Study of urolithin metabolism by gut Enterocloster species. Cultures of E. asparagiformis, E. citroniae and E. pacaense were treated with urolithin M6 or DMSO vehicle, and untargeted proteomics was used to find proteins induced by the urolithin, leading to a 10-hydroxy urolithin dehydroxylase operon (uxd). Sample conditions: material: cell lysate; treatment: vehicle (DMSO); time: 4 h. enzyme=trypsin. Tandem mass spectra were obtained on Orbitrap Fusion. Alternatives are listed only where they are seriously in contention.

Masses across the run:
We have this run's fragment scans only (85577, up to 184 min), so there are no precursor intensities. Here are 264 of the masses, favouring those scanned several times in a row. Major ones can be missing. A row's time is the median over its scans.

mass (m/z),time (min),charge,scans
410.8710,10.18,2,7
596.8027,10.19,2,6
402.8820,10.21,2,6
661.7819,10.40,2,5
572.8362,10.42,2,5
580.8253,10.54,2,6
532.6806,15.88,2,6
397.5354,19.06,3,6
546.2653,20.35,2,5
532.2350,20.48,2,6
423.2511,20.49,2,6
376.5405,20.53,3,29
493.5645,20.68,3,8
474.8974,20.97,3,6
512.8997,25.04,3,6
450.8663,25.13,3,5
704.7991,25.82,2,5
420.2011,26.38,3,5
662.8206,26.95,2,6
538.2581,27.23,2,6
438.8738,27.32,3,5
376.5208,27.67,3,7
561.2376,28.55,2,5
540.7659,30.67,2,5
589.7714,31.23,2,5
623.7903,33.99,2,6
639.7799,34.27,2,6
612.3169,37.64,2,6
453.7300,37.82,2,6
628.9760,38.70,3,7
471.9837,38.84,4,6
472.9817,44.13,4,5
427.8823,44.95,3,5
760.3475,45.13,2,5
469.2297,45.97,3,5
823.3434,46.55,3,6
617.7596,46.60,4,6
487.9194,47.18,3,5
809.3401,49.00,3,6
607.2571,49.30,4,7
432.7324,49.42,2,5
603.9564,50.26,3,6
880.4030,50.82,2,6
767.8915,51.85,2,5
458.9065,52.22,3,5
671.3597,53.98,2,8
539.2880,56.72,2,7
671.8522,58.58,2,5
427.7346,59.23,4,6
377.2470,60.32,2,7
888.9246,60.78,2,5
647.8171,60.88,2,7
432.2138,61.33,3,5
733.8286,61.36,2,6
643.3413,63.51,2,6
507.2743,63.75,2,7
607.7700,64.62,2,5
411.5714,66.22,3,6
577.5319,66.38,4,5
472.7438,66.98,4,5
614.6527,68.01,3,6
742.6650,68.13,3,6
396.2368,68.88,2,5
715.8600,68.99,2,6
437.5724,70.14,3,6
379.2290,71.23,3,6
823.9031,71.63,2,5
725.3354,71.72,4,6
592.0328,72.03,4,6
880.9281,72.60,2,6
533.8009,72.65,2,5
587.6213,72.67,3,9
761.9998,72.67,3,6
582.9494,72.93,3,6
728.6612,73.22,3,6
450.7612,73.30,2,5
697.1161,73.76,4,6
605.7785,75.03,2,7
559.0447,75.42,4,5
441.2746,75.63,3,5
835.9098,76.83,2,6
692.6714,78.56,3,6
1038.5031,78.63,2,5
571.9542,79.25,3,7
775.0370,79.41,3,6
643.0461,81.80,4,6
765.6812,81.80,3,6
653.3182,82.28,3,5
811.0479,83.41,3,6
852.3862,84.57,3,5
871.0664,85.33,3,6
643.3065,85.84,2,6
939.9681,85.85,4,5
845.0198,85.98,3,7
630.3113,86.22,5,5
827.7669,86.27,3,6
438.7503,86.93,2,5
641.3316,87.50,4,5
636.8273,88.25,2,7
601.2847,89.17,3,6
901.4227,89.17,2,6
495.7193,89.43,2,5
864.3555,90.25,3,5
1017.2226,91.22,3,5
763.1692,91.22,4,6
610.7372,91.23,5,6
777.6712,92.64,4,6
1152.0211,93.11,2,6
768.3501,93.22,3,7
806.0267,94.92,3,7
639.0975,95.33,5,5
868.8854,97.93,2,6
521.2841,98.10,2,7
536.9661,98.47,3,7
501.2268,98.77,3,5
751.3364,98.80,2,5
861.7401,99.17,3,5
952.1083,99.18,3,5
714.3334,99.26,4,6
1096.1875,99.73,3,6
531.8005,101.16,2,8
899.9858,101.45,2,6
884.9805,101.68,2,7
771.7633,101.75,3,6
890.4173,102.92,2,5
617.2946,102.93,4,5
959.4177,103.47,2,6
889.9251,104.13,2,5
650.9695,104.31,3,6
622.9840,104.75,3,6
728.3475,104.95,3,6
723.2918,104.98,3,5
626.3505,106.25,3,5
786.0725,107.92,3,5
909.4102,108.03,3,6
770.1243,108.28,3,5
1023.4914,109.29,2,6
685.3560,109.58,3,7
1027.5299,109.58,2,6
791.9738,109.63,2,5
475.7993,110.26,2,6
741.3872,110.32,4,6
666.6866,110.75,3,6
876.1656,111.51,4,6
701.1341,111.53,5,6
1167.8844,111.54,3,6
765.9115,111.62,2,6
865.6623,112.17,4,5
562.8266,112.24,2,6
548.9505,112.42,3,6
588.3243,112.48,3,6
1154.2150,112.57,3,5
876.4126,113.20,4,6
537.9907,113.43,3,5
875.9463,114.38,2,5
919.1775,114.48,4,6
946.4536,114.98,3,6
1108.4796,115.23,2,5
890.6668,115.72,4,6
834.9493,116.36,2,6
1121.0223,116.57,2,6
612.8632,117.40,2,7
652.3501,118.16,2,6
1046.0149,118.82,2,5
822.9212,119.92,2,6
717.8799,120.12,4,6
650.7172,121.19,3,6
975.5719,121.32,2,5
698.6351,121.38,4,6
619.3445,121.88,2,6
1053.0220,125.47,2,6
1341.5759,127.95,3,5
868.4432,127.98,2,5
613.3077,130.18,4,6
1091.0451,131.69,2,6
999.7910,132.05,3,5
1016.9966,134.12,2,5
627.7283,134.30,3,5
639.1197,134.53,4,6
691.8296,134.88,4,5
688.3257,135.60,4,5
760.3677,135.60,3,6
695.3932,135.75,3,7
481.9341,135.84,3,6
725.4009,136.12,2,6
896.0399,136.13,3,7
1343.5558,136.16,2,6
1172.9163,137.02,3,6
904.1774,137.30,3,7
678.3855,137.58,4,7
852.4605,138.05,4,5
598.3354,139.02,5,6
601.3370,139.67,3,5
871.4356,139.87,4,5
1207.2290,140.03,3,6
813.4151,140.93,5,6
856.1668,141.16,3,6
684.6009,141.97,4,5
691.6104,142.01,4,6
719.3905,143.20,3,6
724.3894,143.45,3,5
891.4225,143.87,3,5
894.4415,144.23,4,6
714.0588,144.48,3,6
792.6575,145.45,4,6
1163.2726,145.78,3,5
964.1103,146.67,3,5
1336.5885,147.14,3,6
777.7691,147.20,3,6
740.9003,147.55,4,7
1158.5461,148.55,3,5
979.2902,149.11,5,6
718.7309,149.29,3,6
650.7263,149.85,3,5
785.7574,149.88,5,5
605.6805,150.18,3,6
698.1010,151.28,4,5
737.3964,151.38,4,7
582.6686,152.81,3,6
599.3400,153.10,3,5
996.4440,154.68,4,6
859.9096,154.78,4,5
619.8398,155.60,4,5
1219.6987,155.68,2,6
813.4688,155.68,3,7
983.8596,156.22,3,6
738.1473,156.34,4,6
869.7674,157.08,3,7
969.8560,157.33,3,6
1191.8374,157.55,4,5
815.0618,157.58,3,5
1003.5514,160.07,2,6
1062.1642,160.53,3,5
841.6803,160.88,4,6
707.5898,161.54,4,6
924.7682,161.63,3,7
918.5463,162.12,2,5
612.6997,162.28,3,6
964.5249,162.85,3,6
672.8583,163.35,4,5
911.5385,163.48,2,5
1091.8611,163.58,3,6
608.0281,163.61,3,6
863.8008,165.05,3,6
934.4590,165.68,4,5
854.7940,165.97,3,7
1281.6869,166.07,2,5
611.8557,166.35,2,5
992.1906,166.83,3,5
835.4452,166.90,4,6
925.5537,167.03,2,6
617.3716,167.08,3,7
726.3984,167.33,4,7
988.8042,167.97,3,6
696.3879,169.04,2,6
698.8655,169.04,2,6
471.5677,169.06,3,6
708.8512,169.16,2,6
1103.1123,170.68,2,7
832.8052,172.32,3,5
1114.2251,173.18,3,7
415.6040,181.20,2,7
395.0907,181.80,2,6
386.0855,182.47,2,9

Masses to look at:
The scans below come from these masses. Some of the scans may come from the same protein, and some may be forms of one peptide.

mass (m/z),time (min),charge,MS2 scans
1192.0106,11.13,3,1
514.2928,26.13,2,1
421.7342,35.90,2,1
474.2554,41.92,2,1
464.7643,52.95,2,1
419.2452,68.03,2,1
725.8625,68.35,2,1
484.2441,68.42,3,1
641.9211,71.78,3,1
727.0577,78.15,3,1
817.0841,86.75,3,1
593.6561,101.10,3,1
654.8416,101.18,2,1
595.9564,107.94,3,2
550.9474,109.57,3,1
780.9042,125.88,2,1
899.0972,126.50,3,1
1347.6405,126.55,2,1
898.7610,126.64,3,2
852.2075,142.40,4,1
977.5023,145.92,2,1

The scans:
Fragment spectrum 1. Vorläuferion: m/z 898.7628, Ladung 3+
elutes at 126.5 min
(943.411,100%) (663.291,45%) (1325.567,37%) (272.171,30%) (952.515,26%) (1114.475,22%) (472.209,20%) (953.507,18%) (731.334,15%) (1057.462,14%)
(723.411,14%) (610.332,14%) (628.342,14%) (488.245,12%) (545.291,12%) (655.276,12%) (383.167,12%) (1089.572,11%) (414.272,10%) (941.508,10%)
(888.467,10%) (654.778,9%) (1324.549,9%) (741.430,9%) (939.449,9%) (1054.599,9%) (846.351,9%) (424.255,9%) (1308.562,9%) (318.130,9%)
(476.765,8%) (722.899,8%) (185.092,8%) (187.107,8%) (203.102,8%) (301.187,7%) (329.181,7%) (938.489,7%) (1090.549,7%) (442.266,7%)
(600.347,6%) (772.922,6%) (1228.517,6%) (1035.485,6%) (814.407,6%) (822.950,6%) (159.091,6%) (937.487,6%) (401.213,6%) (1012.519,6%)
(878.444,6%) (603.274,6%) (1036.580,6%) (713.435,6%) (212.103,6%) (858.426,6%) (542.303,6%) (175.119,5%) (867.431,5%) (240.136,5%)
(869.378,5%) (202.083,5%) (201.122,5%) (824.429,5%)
Proposed peptide: GTGLLWIEAINSNPNGNPDQDSEPR
How sure: confident
Source protein: CRISPR-associated protein, CT1132 family (CLOSTASPAR_03710, C0D369, [Clostridium] asparagiforme)
Peak assignments:
159.091 imm(W)
175.119 y1
202.083 internal NS
212.103 internal NP
272.171 y2
301.187 a4
329.181 b4
383.167 internal NPNG
401.213 y3
414.272 a5
424.255 b5-H2O
442.266 b5
472.209 y8 2+
488.245 y4
600.347 a6
603.274 y5
610.332 b6-H2O
628.342 b6
654.778 y12-NH3 2+
655.276 y12-NH3 2+ M+1
663.291 y12 2+
713.435 a7
723.411 b7-H2O
731.334 y6
741.430 b7
846.351 y7
941.508 b9
943.411 y8
1036.580 b10-H2O
1054.599 b10
1057.462 y9
1114.475 y10
1228.517 y11
1308.562 y12-NH3
1325.567 y12

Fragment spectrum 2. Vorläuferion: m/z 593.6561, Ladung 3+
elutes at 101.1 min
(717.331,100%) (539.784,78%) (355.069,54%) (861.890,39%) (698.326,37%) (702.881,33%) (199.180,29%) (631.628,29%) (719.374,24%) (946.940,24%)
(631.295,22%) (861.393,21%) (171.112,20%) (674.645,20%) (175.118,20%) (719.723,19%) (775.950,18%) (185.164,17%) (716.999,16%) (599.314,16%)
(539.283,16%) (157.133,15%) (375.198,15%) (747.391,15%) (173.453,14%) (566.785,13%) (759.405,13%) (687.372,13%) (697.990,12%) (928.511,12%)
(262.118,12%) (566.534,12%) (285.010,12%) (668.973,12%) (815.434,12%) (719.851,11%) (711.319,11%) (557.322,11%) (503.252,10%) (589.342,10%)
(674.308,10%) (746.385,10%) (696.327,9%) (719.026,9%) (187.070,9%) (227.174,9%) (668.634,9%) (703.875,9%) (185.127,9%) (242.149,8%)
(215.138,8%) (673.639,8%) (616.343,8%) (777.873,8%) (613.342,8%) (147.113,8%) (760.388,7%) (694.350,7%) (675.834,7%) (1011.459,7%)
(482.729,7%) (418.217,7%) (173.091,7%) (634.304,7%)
Proposed peptide: GGFIYQGKIQALADAAR
How sure: fairly confident
Source protein: Large ribosomal subunit protein uL18 (rplR, C0CVH1, [Clostridium] asparagiforme)
Peak assignments:
175.118 y1
262.118 b3
375.198 b4
503.252 y5
557.322 y11 2+
599.314 y6-NH3
616.343 y6
687.372 y7
702.881 y13 2+
815.434 y8
928.511 y9

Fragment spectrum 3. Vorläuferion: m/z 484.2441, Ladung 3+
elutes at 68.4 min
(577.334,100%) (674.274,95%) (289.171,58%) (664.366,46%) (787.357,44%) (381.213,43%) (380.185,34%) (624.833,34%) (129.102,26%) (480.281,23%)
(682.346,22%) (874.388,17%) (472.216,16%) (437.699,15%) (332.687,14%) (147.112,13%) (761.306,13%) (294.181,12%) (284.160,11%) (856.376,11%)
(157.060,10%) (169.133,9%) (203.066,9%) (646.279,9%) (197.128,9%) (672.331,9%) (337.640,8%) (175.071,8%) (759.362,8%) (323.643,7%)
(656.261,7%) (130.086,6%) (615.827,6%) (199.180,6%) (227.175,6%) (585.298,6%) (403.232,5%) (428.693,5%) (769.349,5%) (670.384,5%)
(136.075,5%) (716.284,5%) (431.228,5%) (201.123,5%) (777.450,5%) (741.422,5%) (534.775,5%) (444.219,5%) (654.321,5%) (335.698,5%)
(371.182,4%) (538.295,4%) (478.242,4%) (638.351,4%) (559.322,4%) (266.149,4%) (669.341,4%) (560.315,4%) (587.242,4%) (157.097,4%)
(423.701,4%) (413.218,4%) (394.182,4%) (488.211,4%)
Proposed peptide: SDERGEISPVSFK
How sure: confident
Source protein: CRISPR-associated protein, CT1132 family (CLOSTASPAR_03710, C0D369, [Clostridium] asparagiforme)
Peak assignments:
129.102 y1-H2O
130.086 y1-NH3
147.112 y1
169.133 internal PV-CO
175.071 a2
197.128 internal PV
201.123 internal IS
203.066 b2
266.149 internal SPV-H2O
284.160 internal SPV
289.171 y5 2+
294.181 y2
332.687 y6 2+
337.640 b6 2+
381.213 y3
394.182 b7 2+
428.693 b8-H2O 2+
431.228 internal PVSF
437.699 b8 2+
472.216 internal ERGE
478.242 p-H2O 3+
480.281 y4
488.211 b4
559.322 y5-H2O
560.315 y10 2+
577.334 y5
615.827 y11-H2O 2+
624.833 y11 2+
646.279 a6
656.261 b6-H2O
664.366 y6
674.274 b6
682.346 y12 2+
759.362 a7
769.349 b7-H2O
777.450 y7
787.357 b7
856.376 b8-H2O
874.388 b8

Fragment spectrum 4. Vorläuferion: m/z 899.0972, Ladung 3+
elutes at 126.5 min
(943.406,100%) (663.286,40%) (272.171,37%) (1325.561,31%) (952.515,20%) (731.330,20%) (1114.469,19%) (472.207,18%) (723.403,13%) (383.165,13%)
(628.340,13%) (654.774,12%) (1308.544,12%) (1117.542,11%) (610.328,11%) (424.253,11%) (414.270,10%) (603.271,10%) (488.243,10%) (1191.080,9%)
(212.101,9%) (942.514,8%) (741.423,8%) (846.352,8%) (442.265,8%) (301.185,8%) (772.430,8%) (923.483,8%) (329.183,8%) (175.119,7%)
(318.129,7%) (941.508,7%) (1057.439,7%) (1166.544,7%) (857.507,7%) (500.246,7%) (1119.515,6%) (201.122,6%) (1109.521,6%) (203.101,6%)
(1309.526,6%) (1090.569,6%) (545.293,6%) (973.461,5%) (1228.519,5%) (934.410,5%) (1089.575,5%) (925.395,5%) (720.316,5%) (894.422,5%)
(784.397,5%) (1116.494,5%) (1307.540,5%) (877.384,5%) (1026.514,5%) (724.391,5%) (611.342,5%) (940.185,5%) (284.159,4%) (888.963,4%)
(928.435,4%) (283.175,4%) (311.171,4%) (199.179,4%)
Proposed peptide: GTGLLWIEAINSNPNGNPDQDSEPR isolated at M+1
How sure: confident
Source protein: CRISPR-associated protein, CT1132 family (CLOSTASPAR_03710, C0D369, [Clostridium] asparagiforme)
Peak assignments:
175.119 y1
212.101 internal NP
272.171 y2
301.185 a4
311.171 b4-H2O
329.183 b4
383.165 internal NPNG
414.270 a5
424.253 b5-H2O
442.265 b5
472.207 y8 2+
488.243 y4
500.246 internal WIEA
603.271 y5
610.328 b6-H2O
628.340 b6
654.774 y12-NH3 2+
663.286 y12 2+
720.316 y13 2+
723.403 b7-H2O
731.330 y6
741.423 b7
846.352 y7
877.384 y16 2+
923.483 b9-H2O
925.395 y8-H2O
941.508 b9
942.514 b9 M+1
943.406 y8
1057.439 y9
1114.469 y10
1228.519 y11
1307.540 y12-H2O
1308.544 y12-NH3
1325.561 y12

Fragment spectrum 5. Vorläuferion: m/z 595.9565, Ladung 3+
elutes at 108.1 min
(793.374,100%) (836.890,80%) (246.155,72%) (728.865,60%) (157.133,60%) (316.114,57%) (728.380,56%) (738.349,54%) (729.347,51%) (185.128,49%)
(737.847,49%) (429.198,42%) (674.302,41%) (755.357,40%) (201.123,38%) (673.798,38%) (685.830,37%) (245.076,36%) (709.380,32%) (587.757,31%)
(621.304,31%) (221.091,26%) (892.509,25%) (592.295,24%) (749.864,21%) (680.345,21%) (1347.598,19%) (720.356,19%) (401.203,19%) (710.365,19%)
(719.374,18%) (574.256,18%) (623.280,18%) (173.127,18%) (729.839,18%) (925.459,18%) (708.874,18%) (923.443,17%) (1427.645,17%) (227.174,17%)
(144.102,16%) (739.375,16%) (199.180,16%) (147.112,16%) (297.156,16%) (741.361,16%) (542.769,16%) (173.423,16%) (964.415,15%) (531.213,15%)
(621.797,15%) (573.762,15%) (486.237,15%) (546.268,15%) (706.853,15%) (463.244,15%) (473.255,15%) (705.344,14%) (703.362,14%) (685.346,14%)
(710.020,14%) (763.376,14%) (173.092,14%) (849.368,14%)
Proposed peptide: LSSQEFLDRYWDAR
How sure: fairly confident
Source protein: CRISPR-associated protein, CT1132 family (CLOSTASPAR_03710, C0D369, [Clostridium] asparagiforme)
Peak assignments:
173.127 a2
201.123 b2
246.155 y2
621.304 y9 2+
674.302 b6-H2O
685.830 y10 2+
749.864 y11 2+
793.374 y12 2+
836.890 y13 2+
964.415 y7-NH3

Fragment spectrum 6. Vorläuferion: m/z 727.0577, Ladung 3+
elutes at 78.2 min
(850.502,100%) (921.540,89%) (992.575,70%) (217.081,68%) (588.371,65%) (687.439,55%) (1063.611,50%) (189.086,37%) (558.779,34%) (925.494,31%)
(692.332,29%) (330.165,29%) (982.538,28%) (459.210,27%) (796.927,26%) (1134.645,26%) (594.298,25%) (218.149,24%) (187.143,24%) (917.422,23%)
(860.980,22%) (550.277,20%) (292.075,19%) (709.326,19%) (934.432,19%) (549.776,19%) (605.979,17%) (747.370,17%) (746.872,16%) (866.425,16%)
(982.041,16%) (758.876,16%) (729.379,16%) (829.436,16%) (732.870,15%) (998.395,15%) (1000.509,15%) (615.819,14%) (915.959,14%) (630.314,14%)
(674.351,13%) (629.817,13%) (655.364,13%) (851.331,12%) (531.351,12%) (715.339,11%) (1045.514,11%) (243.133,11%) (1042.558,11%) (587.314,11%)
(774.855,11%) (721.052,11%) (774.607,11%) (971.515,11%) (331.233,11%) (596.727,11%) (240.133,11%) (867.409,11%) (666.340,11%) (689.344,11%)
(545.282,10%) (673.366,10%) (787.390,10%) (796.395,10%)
Proposed peptide: SELEKTNDKAAAAYVGTVIAK
How sure: confident
Source protein: Large ribosomal subunit protein uL18 (rplR, C0CVH1, [Clostridium] asparagiforme)
Peak assignments:
189.086 a2
217.081 b2
218.149 y2
243.133 internal EL
330.165 b3
331.233 y3
459.210 b4
531.351 y5
549.776 b10-H2O 2+
550.277 b10-H2O 2+ M+1
558.779 b10 2+
588.371 y6
594.298 b11 2+
629.817 b12 2+
630.314 b12 2+ M+1
687.439 y7
721.052 p-H2O 3+
746.872 b14 2+
747.370 b14 2+ M+1
787.390 b15-H2O 2+
796.395 b15 2+
796.927 y16 2+
850.502 y8
860.980 y17 2+
866.425 b17-H2O 2+
915.959 b18-H2O 2+
917.422 b8
921.540 y9
925.494 y18 2+
982.041 y19 2+
982.538 y19 2+ M+1
992.575 y10
1045.514 b9
1063.611 y11
1134.645 y12

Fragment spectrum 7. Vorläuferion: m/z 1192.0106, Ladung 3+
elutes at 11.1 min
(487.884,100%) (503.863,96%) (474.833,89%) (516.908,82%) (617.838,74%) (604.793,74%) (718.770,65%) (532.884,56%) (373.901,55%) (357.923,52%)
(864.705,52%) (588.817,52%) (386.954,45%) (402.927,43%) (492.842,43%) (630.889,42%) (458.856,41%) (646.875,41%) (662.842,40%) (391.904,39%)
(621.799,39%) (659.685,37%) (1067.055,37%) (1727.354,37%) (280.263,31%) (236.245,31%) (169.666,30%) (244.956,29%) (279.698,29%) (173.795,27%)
Proposed peptide: no confident match

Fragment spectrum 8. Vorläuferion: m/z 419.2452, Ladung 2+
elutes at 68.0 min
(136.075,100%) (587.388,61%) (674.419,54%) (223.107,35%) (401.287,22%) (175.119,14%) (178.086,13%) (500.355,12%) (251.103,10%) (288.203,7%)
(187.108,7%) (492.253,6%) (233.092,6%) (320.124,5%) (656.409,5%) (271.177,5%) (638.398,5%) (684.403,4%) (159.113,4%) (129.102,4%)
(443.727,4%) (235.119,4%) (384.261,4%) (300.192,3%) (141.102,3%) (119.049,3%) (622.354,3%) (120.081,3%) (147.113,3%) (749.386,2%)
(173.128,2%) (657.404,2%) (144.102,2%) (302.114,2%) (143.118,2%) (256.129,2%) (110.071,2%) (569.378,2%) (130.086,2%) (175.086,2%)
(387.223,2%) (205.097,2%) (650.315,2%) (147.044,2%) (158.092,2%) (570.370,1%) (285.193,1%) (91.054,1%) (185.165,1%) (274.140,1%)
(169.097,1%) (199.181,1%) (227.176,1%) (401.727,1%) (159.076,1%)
Proposed peptide: YSSVLLR
How sure: confident
Source protein: tRNA (guanine-N(7)-)-methyltransferase (trmB, C0DBK9, [Clostridium] asparagiforme)
Peak assignments:
136.075 imm(Y)
158.092 y1-NH3
159.113 internal SV-CO
169.097 internal SV-H2O
175.119 y1
187.108 internal SV
199.181 internal LL-CO
223.107 a2
227.176 internal LL
233.092 b2-H2O
251.103 b2
256.129 internal SSV-H2O
271.177 y2-NH3
274.140 internal SSV
285.193 y5-H2O 2+
288.203 y2
300.192 internal SVL
320.124 b3-H2O
384.261 y3-NH3
387.223 internal SSVL
401.287 y3
500.355 y4
569.378 y5-H2O
587.388 y5
656.409 y6-H2O
674.419 y6

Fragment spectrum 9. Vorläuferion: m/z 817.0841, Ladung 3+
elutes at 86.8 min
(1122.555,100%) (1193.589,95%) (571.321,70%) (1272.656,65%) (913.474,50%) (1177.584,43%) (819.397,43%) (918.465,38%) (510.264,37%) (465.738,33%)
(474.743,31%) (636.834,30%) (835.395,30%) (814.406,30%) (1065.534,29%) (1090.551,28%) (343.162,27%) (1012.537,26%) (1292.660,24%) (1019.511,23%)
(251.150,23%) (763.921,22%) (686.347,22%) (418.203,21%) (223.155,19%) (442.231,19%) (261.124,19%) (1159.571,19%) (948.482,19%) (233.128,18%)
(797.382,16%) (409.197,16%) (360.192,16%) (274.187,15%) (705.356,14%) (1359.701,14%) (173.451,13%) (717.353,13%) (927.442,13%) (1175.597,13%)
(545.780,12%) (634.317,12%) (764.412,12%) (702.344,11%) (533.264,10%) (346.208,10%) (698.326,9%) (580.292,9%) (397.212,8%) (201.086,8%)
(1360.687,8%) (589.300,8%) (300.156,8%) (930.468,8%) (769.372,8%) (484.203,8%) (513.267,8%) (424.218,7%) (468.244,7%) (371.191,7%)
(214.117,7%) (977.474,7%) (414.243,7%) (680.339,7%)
Proposed peptide: HIPGAEETIAASPYVVQDPQAQK
How sure: confident
Source protein: tRNA (guanine-N(7)-)-methyltransferase (trmB, C0DBK9, [Clostridium] asparagiforme)
Peak assignments:
201.086 internal AE
223.155 a2
233.128 internal PY-CO
251.150 b2
261.124 internal PY
343.162 internal VQD
346.208 y3
360.192 internal PYV
409.197 b8-H2O 2+
418.203 b8 2+
442.231 internal VVQD
465.738 b9-H2O 2+
474.743 b9 2+
484.203 internal PGAEE
510.264 b10 2+
545.780 b11 2+
571.321 y5
580.292 b12-H2O 2+
589.300 b12 2+
636.834 y11 2+
686.347 y6
702.344 internal PYVVQD
797.382 y7-NH3
814.406 y7
835.395 b8
913.474 y8
930.468 b9-H2O
948.482 b9
1012.537 y9
1019.511 b10
1090.551 b11
1159.571 b12-H2O
1175.597 y10
1177.584 b12
1272.656 y11
1359.701 y12

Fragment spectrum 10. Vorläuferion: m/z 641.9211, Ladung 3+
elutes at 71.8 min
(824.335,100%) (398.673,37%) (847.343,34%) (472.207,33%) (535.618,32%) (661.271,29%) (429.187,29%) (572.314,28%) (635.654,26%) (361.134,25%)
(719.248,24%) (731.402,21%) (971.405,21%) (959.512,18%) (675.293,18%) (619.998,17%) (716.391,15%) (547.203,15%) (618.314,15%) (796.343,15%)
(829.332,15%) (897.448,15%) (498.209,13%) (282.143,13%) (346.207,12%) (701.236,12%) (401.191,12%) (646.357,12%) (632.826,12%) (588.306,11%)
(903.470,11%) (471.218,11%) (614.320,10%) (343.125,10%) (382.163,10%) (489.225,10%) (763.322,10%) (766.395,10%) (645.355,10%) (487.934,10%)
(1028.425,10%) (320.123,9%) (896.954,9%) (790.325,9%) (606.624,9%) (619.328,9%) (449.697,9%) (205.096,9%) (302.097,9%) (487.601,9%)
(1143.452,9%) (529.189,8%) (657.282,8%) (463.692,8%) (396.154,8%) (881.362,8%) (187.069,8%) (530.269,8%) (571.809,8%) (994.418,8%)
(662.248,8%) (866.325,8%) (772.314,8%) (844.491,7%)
Proposed peptide: unknown

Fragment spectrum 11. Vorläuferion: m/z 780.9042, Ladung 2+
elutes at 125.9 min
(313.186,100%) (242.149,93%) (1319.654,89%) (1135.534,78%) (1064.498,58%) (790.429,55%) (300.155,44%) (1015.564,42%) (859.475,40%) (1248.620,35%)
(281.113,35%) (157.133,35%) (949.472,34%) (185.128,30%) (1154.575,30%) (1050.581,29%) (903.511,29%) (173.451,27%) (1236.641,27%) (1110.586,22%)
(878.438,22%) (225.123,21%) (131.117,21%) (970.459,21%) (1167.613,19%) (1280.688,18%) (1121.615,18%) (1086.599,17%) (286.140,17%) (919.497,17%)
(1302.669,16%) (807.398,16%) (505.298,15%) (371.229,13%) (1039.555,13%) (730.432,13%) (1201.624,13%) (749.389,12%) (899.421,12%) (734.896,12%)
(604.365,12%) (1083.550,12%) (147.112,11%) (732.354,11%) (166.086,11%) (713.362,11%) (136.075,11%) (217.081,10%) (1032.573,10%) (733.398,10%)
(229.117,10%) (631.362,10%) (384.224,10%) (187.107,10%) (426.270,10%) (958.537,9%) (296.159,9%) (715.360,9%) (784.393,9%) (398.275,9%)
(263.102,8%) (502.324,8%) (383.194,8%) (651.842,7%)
Proposed peptide: IQALADAAREAGLDF
How sure: confident
Source protein: Large ribosomal subunit protein uL18 (rplR, C0CVH1, [Clostridium] asparagiforme)
Peak assignments:
157.133 internal AL-CO
166.086 y1
185.128 internal AL
225.123 b2-NH3
229.117 internal LD
242.149 b2
263.102 y2-H2O
281.113 y2
286.140 internal GLD
296.159 b3-NH3
300.155 internal LAD
313.186 b3
384.224 internal QALA
398.275 a4
426.270 b4
715.360 y14-H2O 2+
807.398 y7
878.438 y8
949.472 y9
1039.555 b10
1064.498 y10
1110.586 b11
1135.534 y11
1167.613 b12
1248.620 y12
1280.688 b13
1319.654 y13

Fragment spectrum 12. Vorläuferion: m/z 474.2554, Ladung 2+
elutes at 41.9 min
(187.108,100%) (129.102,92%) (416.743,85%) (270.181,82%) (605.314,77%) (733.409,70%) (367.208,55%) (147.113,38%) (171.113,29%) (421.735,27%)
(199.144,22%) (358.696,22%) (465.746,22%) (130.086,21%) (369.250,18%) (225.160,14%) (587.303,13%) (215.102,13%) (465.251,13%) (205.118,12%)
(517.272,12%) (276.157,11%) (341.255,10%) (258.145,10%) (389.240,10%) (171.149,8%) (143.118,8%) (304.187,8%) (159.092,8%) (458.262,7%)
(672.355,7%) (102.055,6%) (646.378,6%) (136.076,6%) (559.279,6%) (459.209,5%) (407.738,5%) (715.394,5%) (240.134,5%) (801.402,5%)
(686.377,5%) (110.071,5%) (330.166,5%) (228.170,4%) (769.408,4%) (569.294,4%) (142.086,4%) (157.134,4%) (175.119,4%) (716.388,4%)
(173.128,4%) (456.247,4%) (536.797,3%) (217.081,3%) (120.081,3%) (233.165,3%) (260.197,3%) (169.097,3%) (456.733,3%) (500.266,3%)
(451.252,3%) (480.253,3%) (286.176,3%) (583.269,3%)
Proposed peptide: DVKSELEK
How sure: confident
Source protein: Large ribosomal subunit protein uL18 (rplR, C0CVH1, [Clostridium] asparagiforme)
Peak assignments:
102.055 imm(E)
129.102 y1-H2O
130.086 y1-NH3
147.113 y1
187.108 a2
215.102 b2
217.081 internal SE
228.170 internal VK
258.145 y2-H2O
276.157 y2
330.166 internal SEL
358.696 y6-NH3 2+
367.208 y6 2+
389.240 y3
407.738 y7-H2O 2+
416.743 y7 2+
458.262 internal KSEL
459.209 internal SELE
465.251 p-H2O 2+
465.746 p-NH3 2+
500.266 y4-H2O
559.279 b5
587.303 y5-H2O
605.314 y5
672.355 b6
715.394 y6-H2O
716.388 y6-NH3
733.409 y6
801.402 b7

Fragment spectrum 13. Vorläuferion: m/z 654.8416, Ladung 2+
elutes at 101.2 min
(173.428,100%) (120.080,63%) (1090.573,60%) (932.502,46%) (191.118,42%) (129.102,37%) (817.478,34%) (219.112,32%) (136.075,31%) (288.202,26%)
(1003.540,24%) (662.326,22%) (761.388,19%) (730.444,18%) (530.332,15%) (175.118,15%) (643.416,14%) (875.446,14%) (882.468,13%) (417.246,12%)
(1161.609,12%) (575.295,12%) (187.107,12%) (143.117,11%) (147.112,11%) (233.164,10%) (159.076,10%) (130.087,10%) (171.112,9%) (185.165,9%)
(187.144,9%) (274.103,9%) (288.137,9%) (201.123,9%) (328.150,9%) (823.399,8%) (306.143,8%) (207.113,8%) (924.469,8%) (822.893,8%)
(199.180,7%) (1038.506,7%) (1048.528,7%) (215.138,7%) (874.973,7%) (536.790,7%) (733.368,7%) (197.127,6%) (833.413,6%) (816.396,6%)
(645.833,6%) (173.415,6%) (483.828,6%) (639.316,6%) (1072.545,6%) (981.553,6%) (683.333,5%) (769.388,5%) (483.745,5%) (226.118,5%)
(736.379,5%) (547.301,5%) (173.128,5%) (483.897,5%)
Proposed peptide: FASADSSILELR
How sure: confident
Source protein: Uncharacterized protein (CLOSTASPAR_04200, C0D4K6, [Clostridium] asparagiforme)
Peak assignments:
120.080 imm(F)
159.076 internal AS
173.128 internal SI-CO
175.118 y1
191.118 a2
201.123 internal SI
219.112 b2
274.103 internal SAD
288.137 b3-H2O
288.202 y2
306.143 b3
417.246 y3
530.332 y4
536.790 y10-H2O 2+
643.416 y5
645.833 p-H2O 2+
730.444 y6
817.478 y7
932.502 y8
1003.540 y9
1090.573 y10
1161.609 y11

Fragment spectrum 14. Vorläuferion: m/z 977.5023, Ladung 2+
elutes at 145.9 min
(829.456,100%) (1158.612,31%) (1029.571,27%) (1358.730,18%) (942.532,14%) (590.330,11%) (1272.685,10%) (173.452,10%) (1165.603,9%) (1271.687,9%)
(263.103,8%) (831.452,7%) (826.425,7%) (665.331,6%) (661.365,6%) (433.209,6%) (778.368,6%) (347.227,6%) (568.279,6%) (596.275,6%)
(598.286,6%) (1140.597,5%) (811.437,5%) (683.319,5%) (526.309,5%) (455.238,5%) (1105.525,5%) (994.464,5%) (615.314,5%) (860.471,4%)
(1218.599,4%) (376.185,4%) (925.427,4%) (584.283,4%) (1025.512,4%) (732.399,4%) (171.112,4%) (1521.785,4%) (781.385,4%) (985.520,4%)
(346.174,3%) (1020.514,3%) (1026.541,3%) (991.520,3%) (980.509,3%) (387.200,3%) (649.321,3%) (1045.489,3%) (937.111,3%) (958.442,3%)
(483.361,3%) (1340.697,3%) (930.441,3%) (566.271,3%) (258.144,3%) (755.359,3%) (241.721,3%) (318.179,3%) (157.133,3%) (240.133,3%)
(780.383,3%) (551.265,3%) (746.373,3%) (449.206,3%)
Proposed peptide: GLFDYSLESIPAAGWTVK
How sure: confident
Source protein: tRNA (guanine-N(7)-)-methyltransferase (trmB, C0DBK9, [Clostridium] asparagiforme)
Peak assignments:
171.112 b2
240.133 internal PAA
263.103 internal FD
318.179 b3
347.227 y3
376.185 internal LFD
387.200 internal WTV
433.209 b4
568.279 a5
584.283 internal PAAGWT
590.330 y5
596.275 b5
661.365 y6
732.399 y7
778.368 b7-H2O
811.437 y8-H2O
829.456 y8
925.427 b8
942.532 y9
994.464 b9-H2O
1029.571 y10
1140.597 y11-H2O
1158.612 y11
1271.687 y12
1272.685 y12 M+1
1340.697 y13-H2O
1358.730 y13
1521.785 y14

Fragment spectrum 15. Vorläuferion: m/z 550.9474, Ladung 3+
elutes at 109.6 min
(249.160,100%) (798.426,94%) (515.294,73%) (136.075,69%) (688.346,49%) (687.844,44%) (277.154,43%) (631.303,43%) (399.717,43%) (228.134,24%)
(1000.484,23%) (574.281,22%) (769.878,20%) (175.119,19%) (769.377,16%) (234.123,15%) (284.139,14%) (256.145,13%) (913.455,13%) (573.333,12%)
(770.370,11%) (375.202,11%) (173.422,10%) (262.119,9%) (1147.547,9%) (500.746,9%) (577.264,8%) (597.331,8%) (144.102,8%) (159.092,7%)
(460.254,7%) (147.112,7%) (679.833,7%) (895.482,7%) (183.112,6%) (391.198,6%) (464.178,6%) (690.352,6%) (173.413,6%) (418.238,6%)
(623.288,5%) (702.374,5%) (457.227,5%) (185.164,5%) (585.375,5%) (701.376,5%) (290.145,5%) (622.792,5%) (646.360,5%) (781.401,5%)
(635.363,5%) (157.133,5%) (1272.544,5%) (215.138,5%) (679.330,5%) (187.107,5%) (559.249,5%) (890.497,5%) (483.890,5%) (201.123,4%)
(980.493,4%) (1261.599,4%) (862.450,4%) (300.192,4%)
Proposed peptide: IYLNFSDPWPKDR
How sure: confident
Source protein: tRNA (guanine-N(7)-)-methyltransferase (trmB, C0DBK9, [Clostridium] asparagiforme)
Peak assignments:
136.075 imm(Y)
159.092 imm(W)
175.119 y1
228.134 internal LN
234.123 internal NF-CO
249.160 a2
256.145 internal PW-CO
262.119 internal NF
277.154 b2
284.139 internal PW
290.145 y2
375.202 internal LNF
391.198 y6-NH3 2+
399.717 y6 2+
418.238 y3
457.227 y7 2+
464.178 internal NFSD
500.746 y8 2+
515.294 y4
574.281 y9 2+
622.792 y10-NH3 2+
623.288 y10-NH3 2+ M+1
631.303 y10 2+
679.330 y11-NH3 2+
679.833 y11-NH3 2+ M+1
687.844 y11 2+
688.346 y11 2+ M+1
701.376 y5
769.377 y12 2+
769.878 y12 2+ M+1
781.401 y6-NH3
798.426 y6
913.455 y7
1000.484 y8
1147.547 y9
1261.599 y10

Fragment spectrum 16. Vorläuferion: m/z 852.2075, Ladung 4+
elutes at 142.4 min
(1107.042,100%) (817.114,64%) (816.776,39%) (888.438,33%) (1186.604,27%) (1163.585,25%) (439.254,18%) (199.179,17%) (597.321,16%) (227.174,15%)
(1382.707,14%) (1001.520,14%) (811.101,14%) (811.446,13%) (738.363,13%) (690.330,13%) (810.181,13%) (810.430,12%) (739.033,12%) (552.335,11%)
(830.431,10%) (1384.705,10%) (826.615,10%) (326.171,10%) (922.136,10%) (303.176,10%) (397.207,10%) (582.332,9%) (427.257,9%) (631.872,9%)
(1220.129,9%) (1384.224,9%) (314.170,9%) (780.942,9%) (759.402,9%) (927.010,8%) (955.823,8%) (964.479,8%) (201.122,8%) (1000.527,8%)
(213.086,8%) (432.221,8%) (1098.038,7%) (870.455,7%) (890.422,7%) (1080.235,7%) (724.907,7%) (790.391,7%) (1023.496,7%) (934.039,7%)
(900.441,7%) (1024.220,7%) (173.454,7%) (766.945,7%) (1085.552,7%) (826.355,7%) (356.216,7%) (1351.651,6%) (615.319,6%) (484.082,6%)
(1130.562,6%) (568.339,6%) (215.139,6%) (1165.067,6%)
Proposed peptide: IIEALTPDLLIPADAVAHSIKDYDVEAVEQR isolated at M+1
How sure: fairly confident
Source protein: CRISPR-associated protein, CT1132 family (CLOSTASPAR_03710, C0D369, [Clostridium] asparagiforme)
Peak assignments:
199.179 a2
227.174 b2
303.176 y2
314.170 internal IEA
326.171 internal PDL
356.216 b3
397.207 internal IPAD
427.257 b4
432.221 y3
439.254 internal PDLL
552.335 internal PDLLI
738.363 y20 3+
830.431 y7
922.136 y25 3+
955.823 y26 3+
1098.038 y20-H2O 2+
1107.042 y20 2+
1163.585 y21 2+
1220.129 y22 2+
1351.651 y11
1382.707 y25 2+

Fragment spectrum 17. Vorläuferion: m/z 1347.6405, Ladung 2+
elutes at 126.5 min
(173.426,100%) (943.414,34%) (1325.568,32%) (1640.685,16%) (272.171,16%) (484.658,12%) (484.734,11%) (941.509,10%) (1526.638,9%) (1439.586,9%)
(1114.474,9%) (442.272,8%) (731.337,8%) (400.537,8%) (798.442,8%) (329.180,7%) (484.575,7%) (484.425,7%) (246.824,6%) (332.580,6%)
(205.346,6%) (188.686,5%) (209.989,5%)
Same neutral mass as scan 1, in a different charge state and at about the same time. The peaks in common include that scan's b4, b5, b9, y2, y6, y8, y10 and y12.
Proposed peptide: GTGLLWIEAINSNPNGNPDQDSEPR
How sure: fairly confident
Source protein: CRISPR-associated protein, CT1132 family (CLOSTASPAR_03710, C0D369, [Clostridium] asparagiforme)
Peak assignments:
272.171 y2
329.180 b4
442.272 b5
731.337 y6
941.509 b9
943.414 y8
1114.474 y10
1325.568 y12
1439.586 y13
1526.638 y14
1640.685 y15

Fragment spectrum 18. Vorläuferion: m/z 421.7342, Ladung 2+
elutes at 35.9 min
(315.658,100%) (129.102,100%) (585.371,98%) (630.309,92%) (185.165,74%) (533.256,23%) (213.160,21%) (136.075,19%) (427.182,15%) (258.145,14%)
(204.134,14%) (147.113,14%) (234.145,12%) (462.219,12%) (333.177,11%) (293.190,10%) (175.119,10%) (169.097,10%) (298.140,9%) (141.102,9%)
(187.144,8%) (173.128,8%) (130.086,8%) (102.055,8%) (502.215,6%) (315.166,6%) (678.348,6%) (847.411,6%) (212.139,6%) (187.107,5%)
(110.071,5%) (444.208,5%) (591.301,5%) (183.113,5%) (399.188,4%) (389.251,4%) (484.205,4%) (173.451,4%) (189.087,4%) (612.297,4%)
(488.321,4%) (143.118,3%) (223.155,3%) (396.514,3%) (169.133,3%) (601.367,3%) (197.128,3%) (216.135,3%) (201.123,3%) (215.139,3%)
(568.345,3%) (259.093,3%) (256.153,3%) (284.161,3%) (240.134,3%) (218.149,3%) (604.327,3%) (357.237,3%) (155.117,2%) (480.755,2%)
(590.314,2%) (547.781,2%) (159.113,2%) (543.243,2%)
Proposed peptide: VLPAEEGK
How sure: confident
Source protein: CRISPR-associated protein, CT1132 family (CLOSTASPAR_03710, C0D369, [Clostridium] asparagiforme)
Peak assignments:
102.055 imm(E)
129.102 y1-H2O
130.086 y1-NH3
141.102 internal PA-CO
147.113 y1
169.097 internal PA
185.165 a2
187.107 y2-NH3
204.134 y2
213.160 b2
259.093 internal EE
298.140 internal PAE
315.166 y3-H2O
315.658 y6 2+
333.177 y3
427.182 internal PAEE
444.208 y4-H2O
462.219 y4
484.205 internal PAEEG
533.256 y5
612.297 y6-H2O
630.309 y6
678.348 b7-H2O

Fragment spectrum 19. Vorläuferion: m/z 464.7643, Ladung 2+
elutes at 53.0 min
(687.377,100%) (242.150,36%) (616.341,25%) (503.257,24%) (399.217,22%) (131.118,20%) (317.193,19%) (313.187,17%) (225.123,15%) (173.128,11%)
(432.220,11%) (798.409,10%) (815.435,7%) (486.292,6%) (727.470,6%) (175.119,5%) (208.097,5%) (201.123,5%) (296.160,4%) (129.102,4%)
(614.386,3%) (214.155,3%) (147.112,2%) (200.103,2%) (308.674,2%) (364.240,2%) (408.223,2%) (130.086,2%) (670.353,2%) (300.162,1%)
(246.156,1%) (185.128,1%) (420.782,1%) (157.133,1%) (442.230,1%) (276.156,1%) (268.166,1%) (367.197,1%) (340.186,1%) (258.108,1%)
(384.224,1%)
Against scan 11, this peptide measures about 632.28 Da lighter. Shared peaks include that scan's b2 and b3. Shifted by that mass: scan 11's y7 to 175.119 (y1 here), y8 to 246.156 (y2 here), y9 to 317.193 (y3 here), y10 to 432.220 (y4 here), y11 to 503.257 (y5 here).
Proposed peptide: IQALADAAR
How sure: confident
Source protein: Large ribosomal subunit protein uL18 (rplR, C0CVH1, [Clostridium] asparagiforme)
Peak assignments:
157.133 internal AL-CO
175.119 y1
185.128 internal AL
200.103 internal QA
214.155 a2
225.123 b2-NH3
242.150 b2
246.156 y2
258.108 internal ADA
296.160 b3-NH3
308.674 y6 2+
313.187 b3
317.193 y3
384.224 internal QALA
399.217 y8-H2O 2+
408.223 y8 2+
432.220 y4
503.257 y5
616.341 y6
670.353 y7-NH3
687.377 y7
798.409 y8-NH3
815.435 y8

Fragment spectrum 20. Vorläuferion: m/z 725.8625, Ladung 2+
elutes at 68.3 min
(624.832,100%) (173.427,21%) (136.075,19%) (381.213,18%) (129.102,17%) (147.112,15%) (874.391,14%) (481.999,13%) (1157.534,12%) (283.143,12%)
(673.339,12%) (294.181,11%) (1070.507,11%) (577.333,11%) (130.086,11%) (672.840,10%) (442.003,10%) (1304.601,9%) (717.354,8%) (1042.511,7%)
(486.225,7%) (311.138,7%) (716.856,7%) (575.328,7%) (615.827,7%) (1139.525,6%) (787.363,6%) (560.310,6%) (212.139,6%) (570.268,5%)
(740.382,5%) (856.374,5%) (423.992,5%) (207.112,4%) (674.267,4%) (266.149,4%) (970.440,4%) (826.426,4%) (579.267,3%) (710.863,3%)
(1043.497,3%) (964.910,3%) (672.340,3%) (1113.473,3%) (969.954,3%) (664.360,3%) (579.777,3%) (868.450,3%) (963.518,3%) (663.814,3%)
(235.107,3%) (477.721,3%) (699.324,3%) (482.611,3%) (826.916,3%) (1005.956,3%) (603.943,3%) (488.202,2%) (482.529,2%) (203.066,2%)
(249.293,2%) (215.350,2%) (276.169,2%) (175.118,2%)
Same neutral mass as scan 3, in a different charge state and at about the same time. Recurring here: that scan's b8, y1, y2, y3, y5, y6, y10 2+ and y11 2+.
Proposed peptide: SDERGEISPVSFK
How sure: confident
Source protein: CRISPR-associated protein, CT1132 family (CLOSTASPAR_03710, C0D369, [Clostridium] asparagiforme)
Peak assignments:
129.102 y1-H2O
130.086 y1-NH3
147.112 y1
203.066 b2
207.112 internal SF-CO
235.107 internal SF
276.169 y2-H2O
294.181 y2
381.213 y3
477.721 b9-NH3 2+
486.225 b9 2+
488.202 b4
560.310 y10 2+
570.268 b11-H2O 2+
577.333 y5
579.267 b11 2+
615.827 y11-H2O 2+
624.832 y11 2+
664.360 y6
673.339 y12-H2O 2+
674.267 b6
716.856 p-H2O 2+
717.354 p-NH3 2+
787.363 b7
856.374 b8-H2O
874.391 b8
963.518 y9
1042.511 a10
1070.507 b10
1139.525 b11-H2O
1157.534 b11
1304.601 b12

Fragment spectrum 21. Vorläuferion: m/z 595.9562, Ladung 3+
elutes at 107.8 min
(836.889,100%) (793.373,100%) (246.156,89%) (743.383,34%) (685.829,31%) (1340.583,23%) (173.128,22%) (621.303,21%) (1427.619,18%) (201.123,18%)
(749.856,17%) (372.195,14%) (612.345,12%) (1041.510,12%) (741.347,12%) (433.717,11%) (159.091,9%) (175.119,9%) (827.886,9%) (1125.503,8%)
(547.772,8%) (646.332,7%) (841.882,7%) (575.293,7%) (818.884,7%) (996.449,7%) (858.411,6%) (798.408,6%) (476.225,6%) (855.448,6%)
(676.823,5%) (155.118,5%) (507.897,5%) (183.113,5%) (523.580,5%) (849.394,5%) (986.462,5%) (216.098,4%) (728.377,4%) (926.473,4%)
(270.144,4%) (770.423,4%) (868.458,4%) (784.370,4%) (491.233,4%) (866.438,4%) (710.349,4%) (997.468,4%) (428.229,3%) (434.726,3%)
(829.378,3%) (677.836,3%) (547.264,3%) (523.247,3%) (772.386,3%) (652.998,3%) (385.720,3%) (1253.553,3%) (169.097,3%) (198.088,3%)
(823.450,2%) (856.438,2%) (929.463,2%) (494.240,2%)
Same precursor as scan 5 and at about the same time. Shared peaks include scan 5's b2, y2, y9 2+, y10 2+, y11 2+, y12 2+ and y13 2+.
Proposed peptide: LSSQEFLDRYWDAR
How sure: confident
Source protein: CRISPR-associated protein, CT1132 family (CLOSTASPAR_03710, C0D369, [Clostridium] asparagiforme)
Peak assignments:
159.091 imm(W)
173.128 a2
175.119 y1
183.113 b2-H2O
198.088 internal SQ-H2O
201.123 b2
216.098 internal SQ
246.156 y2
270.144 b3-H2O
433.717 y6 2+
491.233 y7 2+
547.264 y4
547.772 y8 2+
621.303 y9 2+
676.823 y10-H2O 2+
685.829 y10 2+
741.347 y11-NH3 2+
749.856 y11 2+
784.370 y12-H2O 2+
793.373 y12 2+
827.886 y13-H2O 2+
836.889 y13 2+
849.394 y6-NH3

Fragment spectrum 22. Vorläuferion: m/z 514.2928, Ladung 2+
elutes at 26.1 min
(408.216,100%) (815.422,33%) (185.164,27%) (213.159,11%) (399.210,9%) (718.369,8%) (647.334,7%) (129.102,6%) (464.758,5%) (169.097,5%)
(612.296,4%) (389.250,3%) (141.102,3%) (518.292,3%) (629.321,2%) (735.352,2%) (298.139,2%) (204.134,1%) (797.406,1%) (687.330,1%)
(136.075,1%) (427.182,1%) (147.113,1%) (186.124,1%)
Compared with scan 18, the neutral mass is about 185.12 Da heavier. Shared peaks include scan 18's b2, y1 and y2. Moved by the same mass, divided by the ion's charge: that scan's y3 to 518.292 (y5 here), y4 to 647.334 (y6 here), y5 to 718.369 (y7 here), y6 to 815.422 (y8 here), y6 2+ to 408.216 (y8 2+ here).
Proposed peptide: VLPAEEGKGK
How sure: confident
Source protein: CRISPR-associated protein, CT1132 family (CLOSTASPAR_03710, C0D369, [Clostridium] asparagiforme)
Peak assignments:
129.102 y1-H2O
141.102 internal PA-CO
147.113 y1
169.097 internal PA
185.164 a2
186.124 y2-H2O
204.134 y2
213.159 b2
298.139 internal PAE
389.250 y4
399.210 y8-H2O 2+
408.216 y8 2+
427.182 internal PAEE
464.758 y9 2+
518.292 y5
612.296 internal PAEEGK
629.321 y6-H2O
647.334 y6
718.369 y7
797.406 y8-H2O
815.422 y8

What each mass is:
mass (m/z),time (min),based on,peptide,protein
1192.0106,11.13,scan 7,unassigned,-
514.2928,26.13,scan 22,VLPAEEGKGK,"CRISPR-associated protein, CT1132 family (C0D369)"
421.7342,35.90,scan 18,VLPAEEGK,"CRISPR-associated protein, CT1132 family (C0D369)"
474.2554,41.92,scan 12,DVKSELEK,rplR
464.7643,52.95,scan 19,IQALADAAR,rplR
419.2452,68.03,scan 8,YSSVLLR,trmB
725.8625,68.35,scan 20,SDERGEISPVSFK,"CRISPR-associated protein, CT1132 family (C0D369)"
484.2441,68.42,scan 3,SDERGEISPVSFK,"CRISPR-associated protein, CT1132 family (C0D369)"
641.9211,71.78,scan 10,unassigned,-
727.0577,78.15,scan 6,SELEKTNDKAAAAYVGTVIAK,rplR
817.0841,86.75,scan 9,HIPGAEETIAASPYVVQDPQAQK,trmB
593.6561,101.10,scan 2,GGFIYQGKIQALADAAR,rplR
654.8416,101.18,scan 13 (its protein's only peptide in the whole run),FASADSSILELR,Uncharacterized protein (C0D4K6) (rests on one peptide)
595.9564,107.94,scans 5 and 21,LSSQEFLDRYWDAR,"CRISPR-associated protein, CT1132 family (C0D369)"
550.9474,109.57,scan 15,IYLNFSDPWPKDR,trmB
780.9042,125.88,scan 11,IQALADAAREAGLDF,rplR
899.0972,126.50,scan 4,GTGLLWIEAINSNPNGNPDQDSEPR isolated at M+1,"CRISPR-associated protein, CT1132 family (C0D369)"
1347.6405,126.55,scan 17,GTGLLWIEAINSNPNGNPDQDSEPR,"CRISPR-associated protein, CT1132 family (C0D369)"
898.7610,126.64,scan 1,GTGLLWIEAINSNPNGNPDQDSEPR,"CRISPR-associated protein, CT1132 family (C0D369)"
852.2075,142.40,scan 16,IIEALTPDLLIPADAVAHSIKDYDVEAVEQR isolated at M+1,"CRISPR-associated protein, CT1132 family (C0D369)"
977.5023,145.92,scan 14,GLFDYSLESIPAAGWTVK,trmB

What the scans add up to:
- Scans 1, 3, 4, 5, 16, 17, 18, 20, 21 and 22: 6 peptides of CRISPR-associated protein, CT1132 family (CLOSTASPAR_03710, C0D369, [Clostridium] asparagiforme). These scans cover residues 9-33, 36-48, 96-109, 162-171 and 251-281 of its 302 residues.
- Scans 2, 6, 11, 12 and 19: 5 peptides of Large ribosomal subunit protein uL18 (rplR, C0CVH1, [Clostridium] asparagiforme). These scans cover residues 23-46 and 61-83 of its 83 residues.
- Scans 8, 9, 14 and 15: 4 peptides of tRNA (guanine-N(7)-)-methyltransferase (trmB, C0DBK9, [Clostridium] asparagiforme). These scans cover residues 5-27, 70-76, 111-123 and 156-173 of its 215 residues.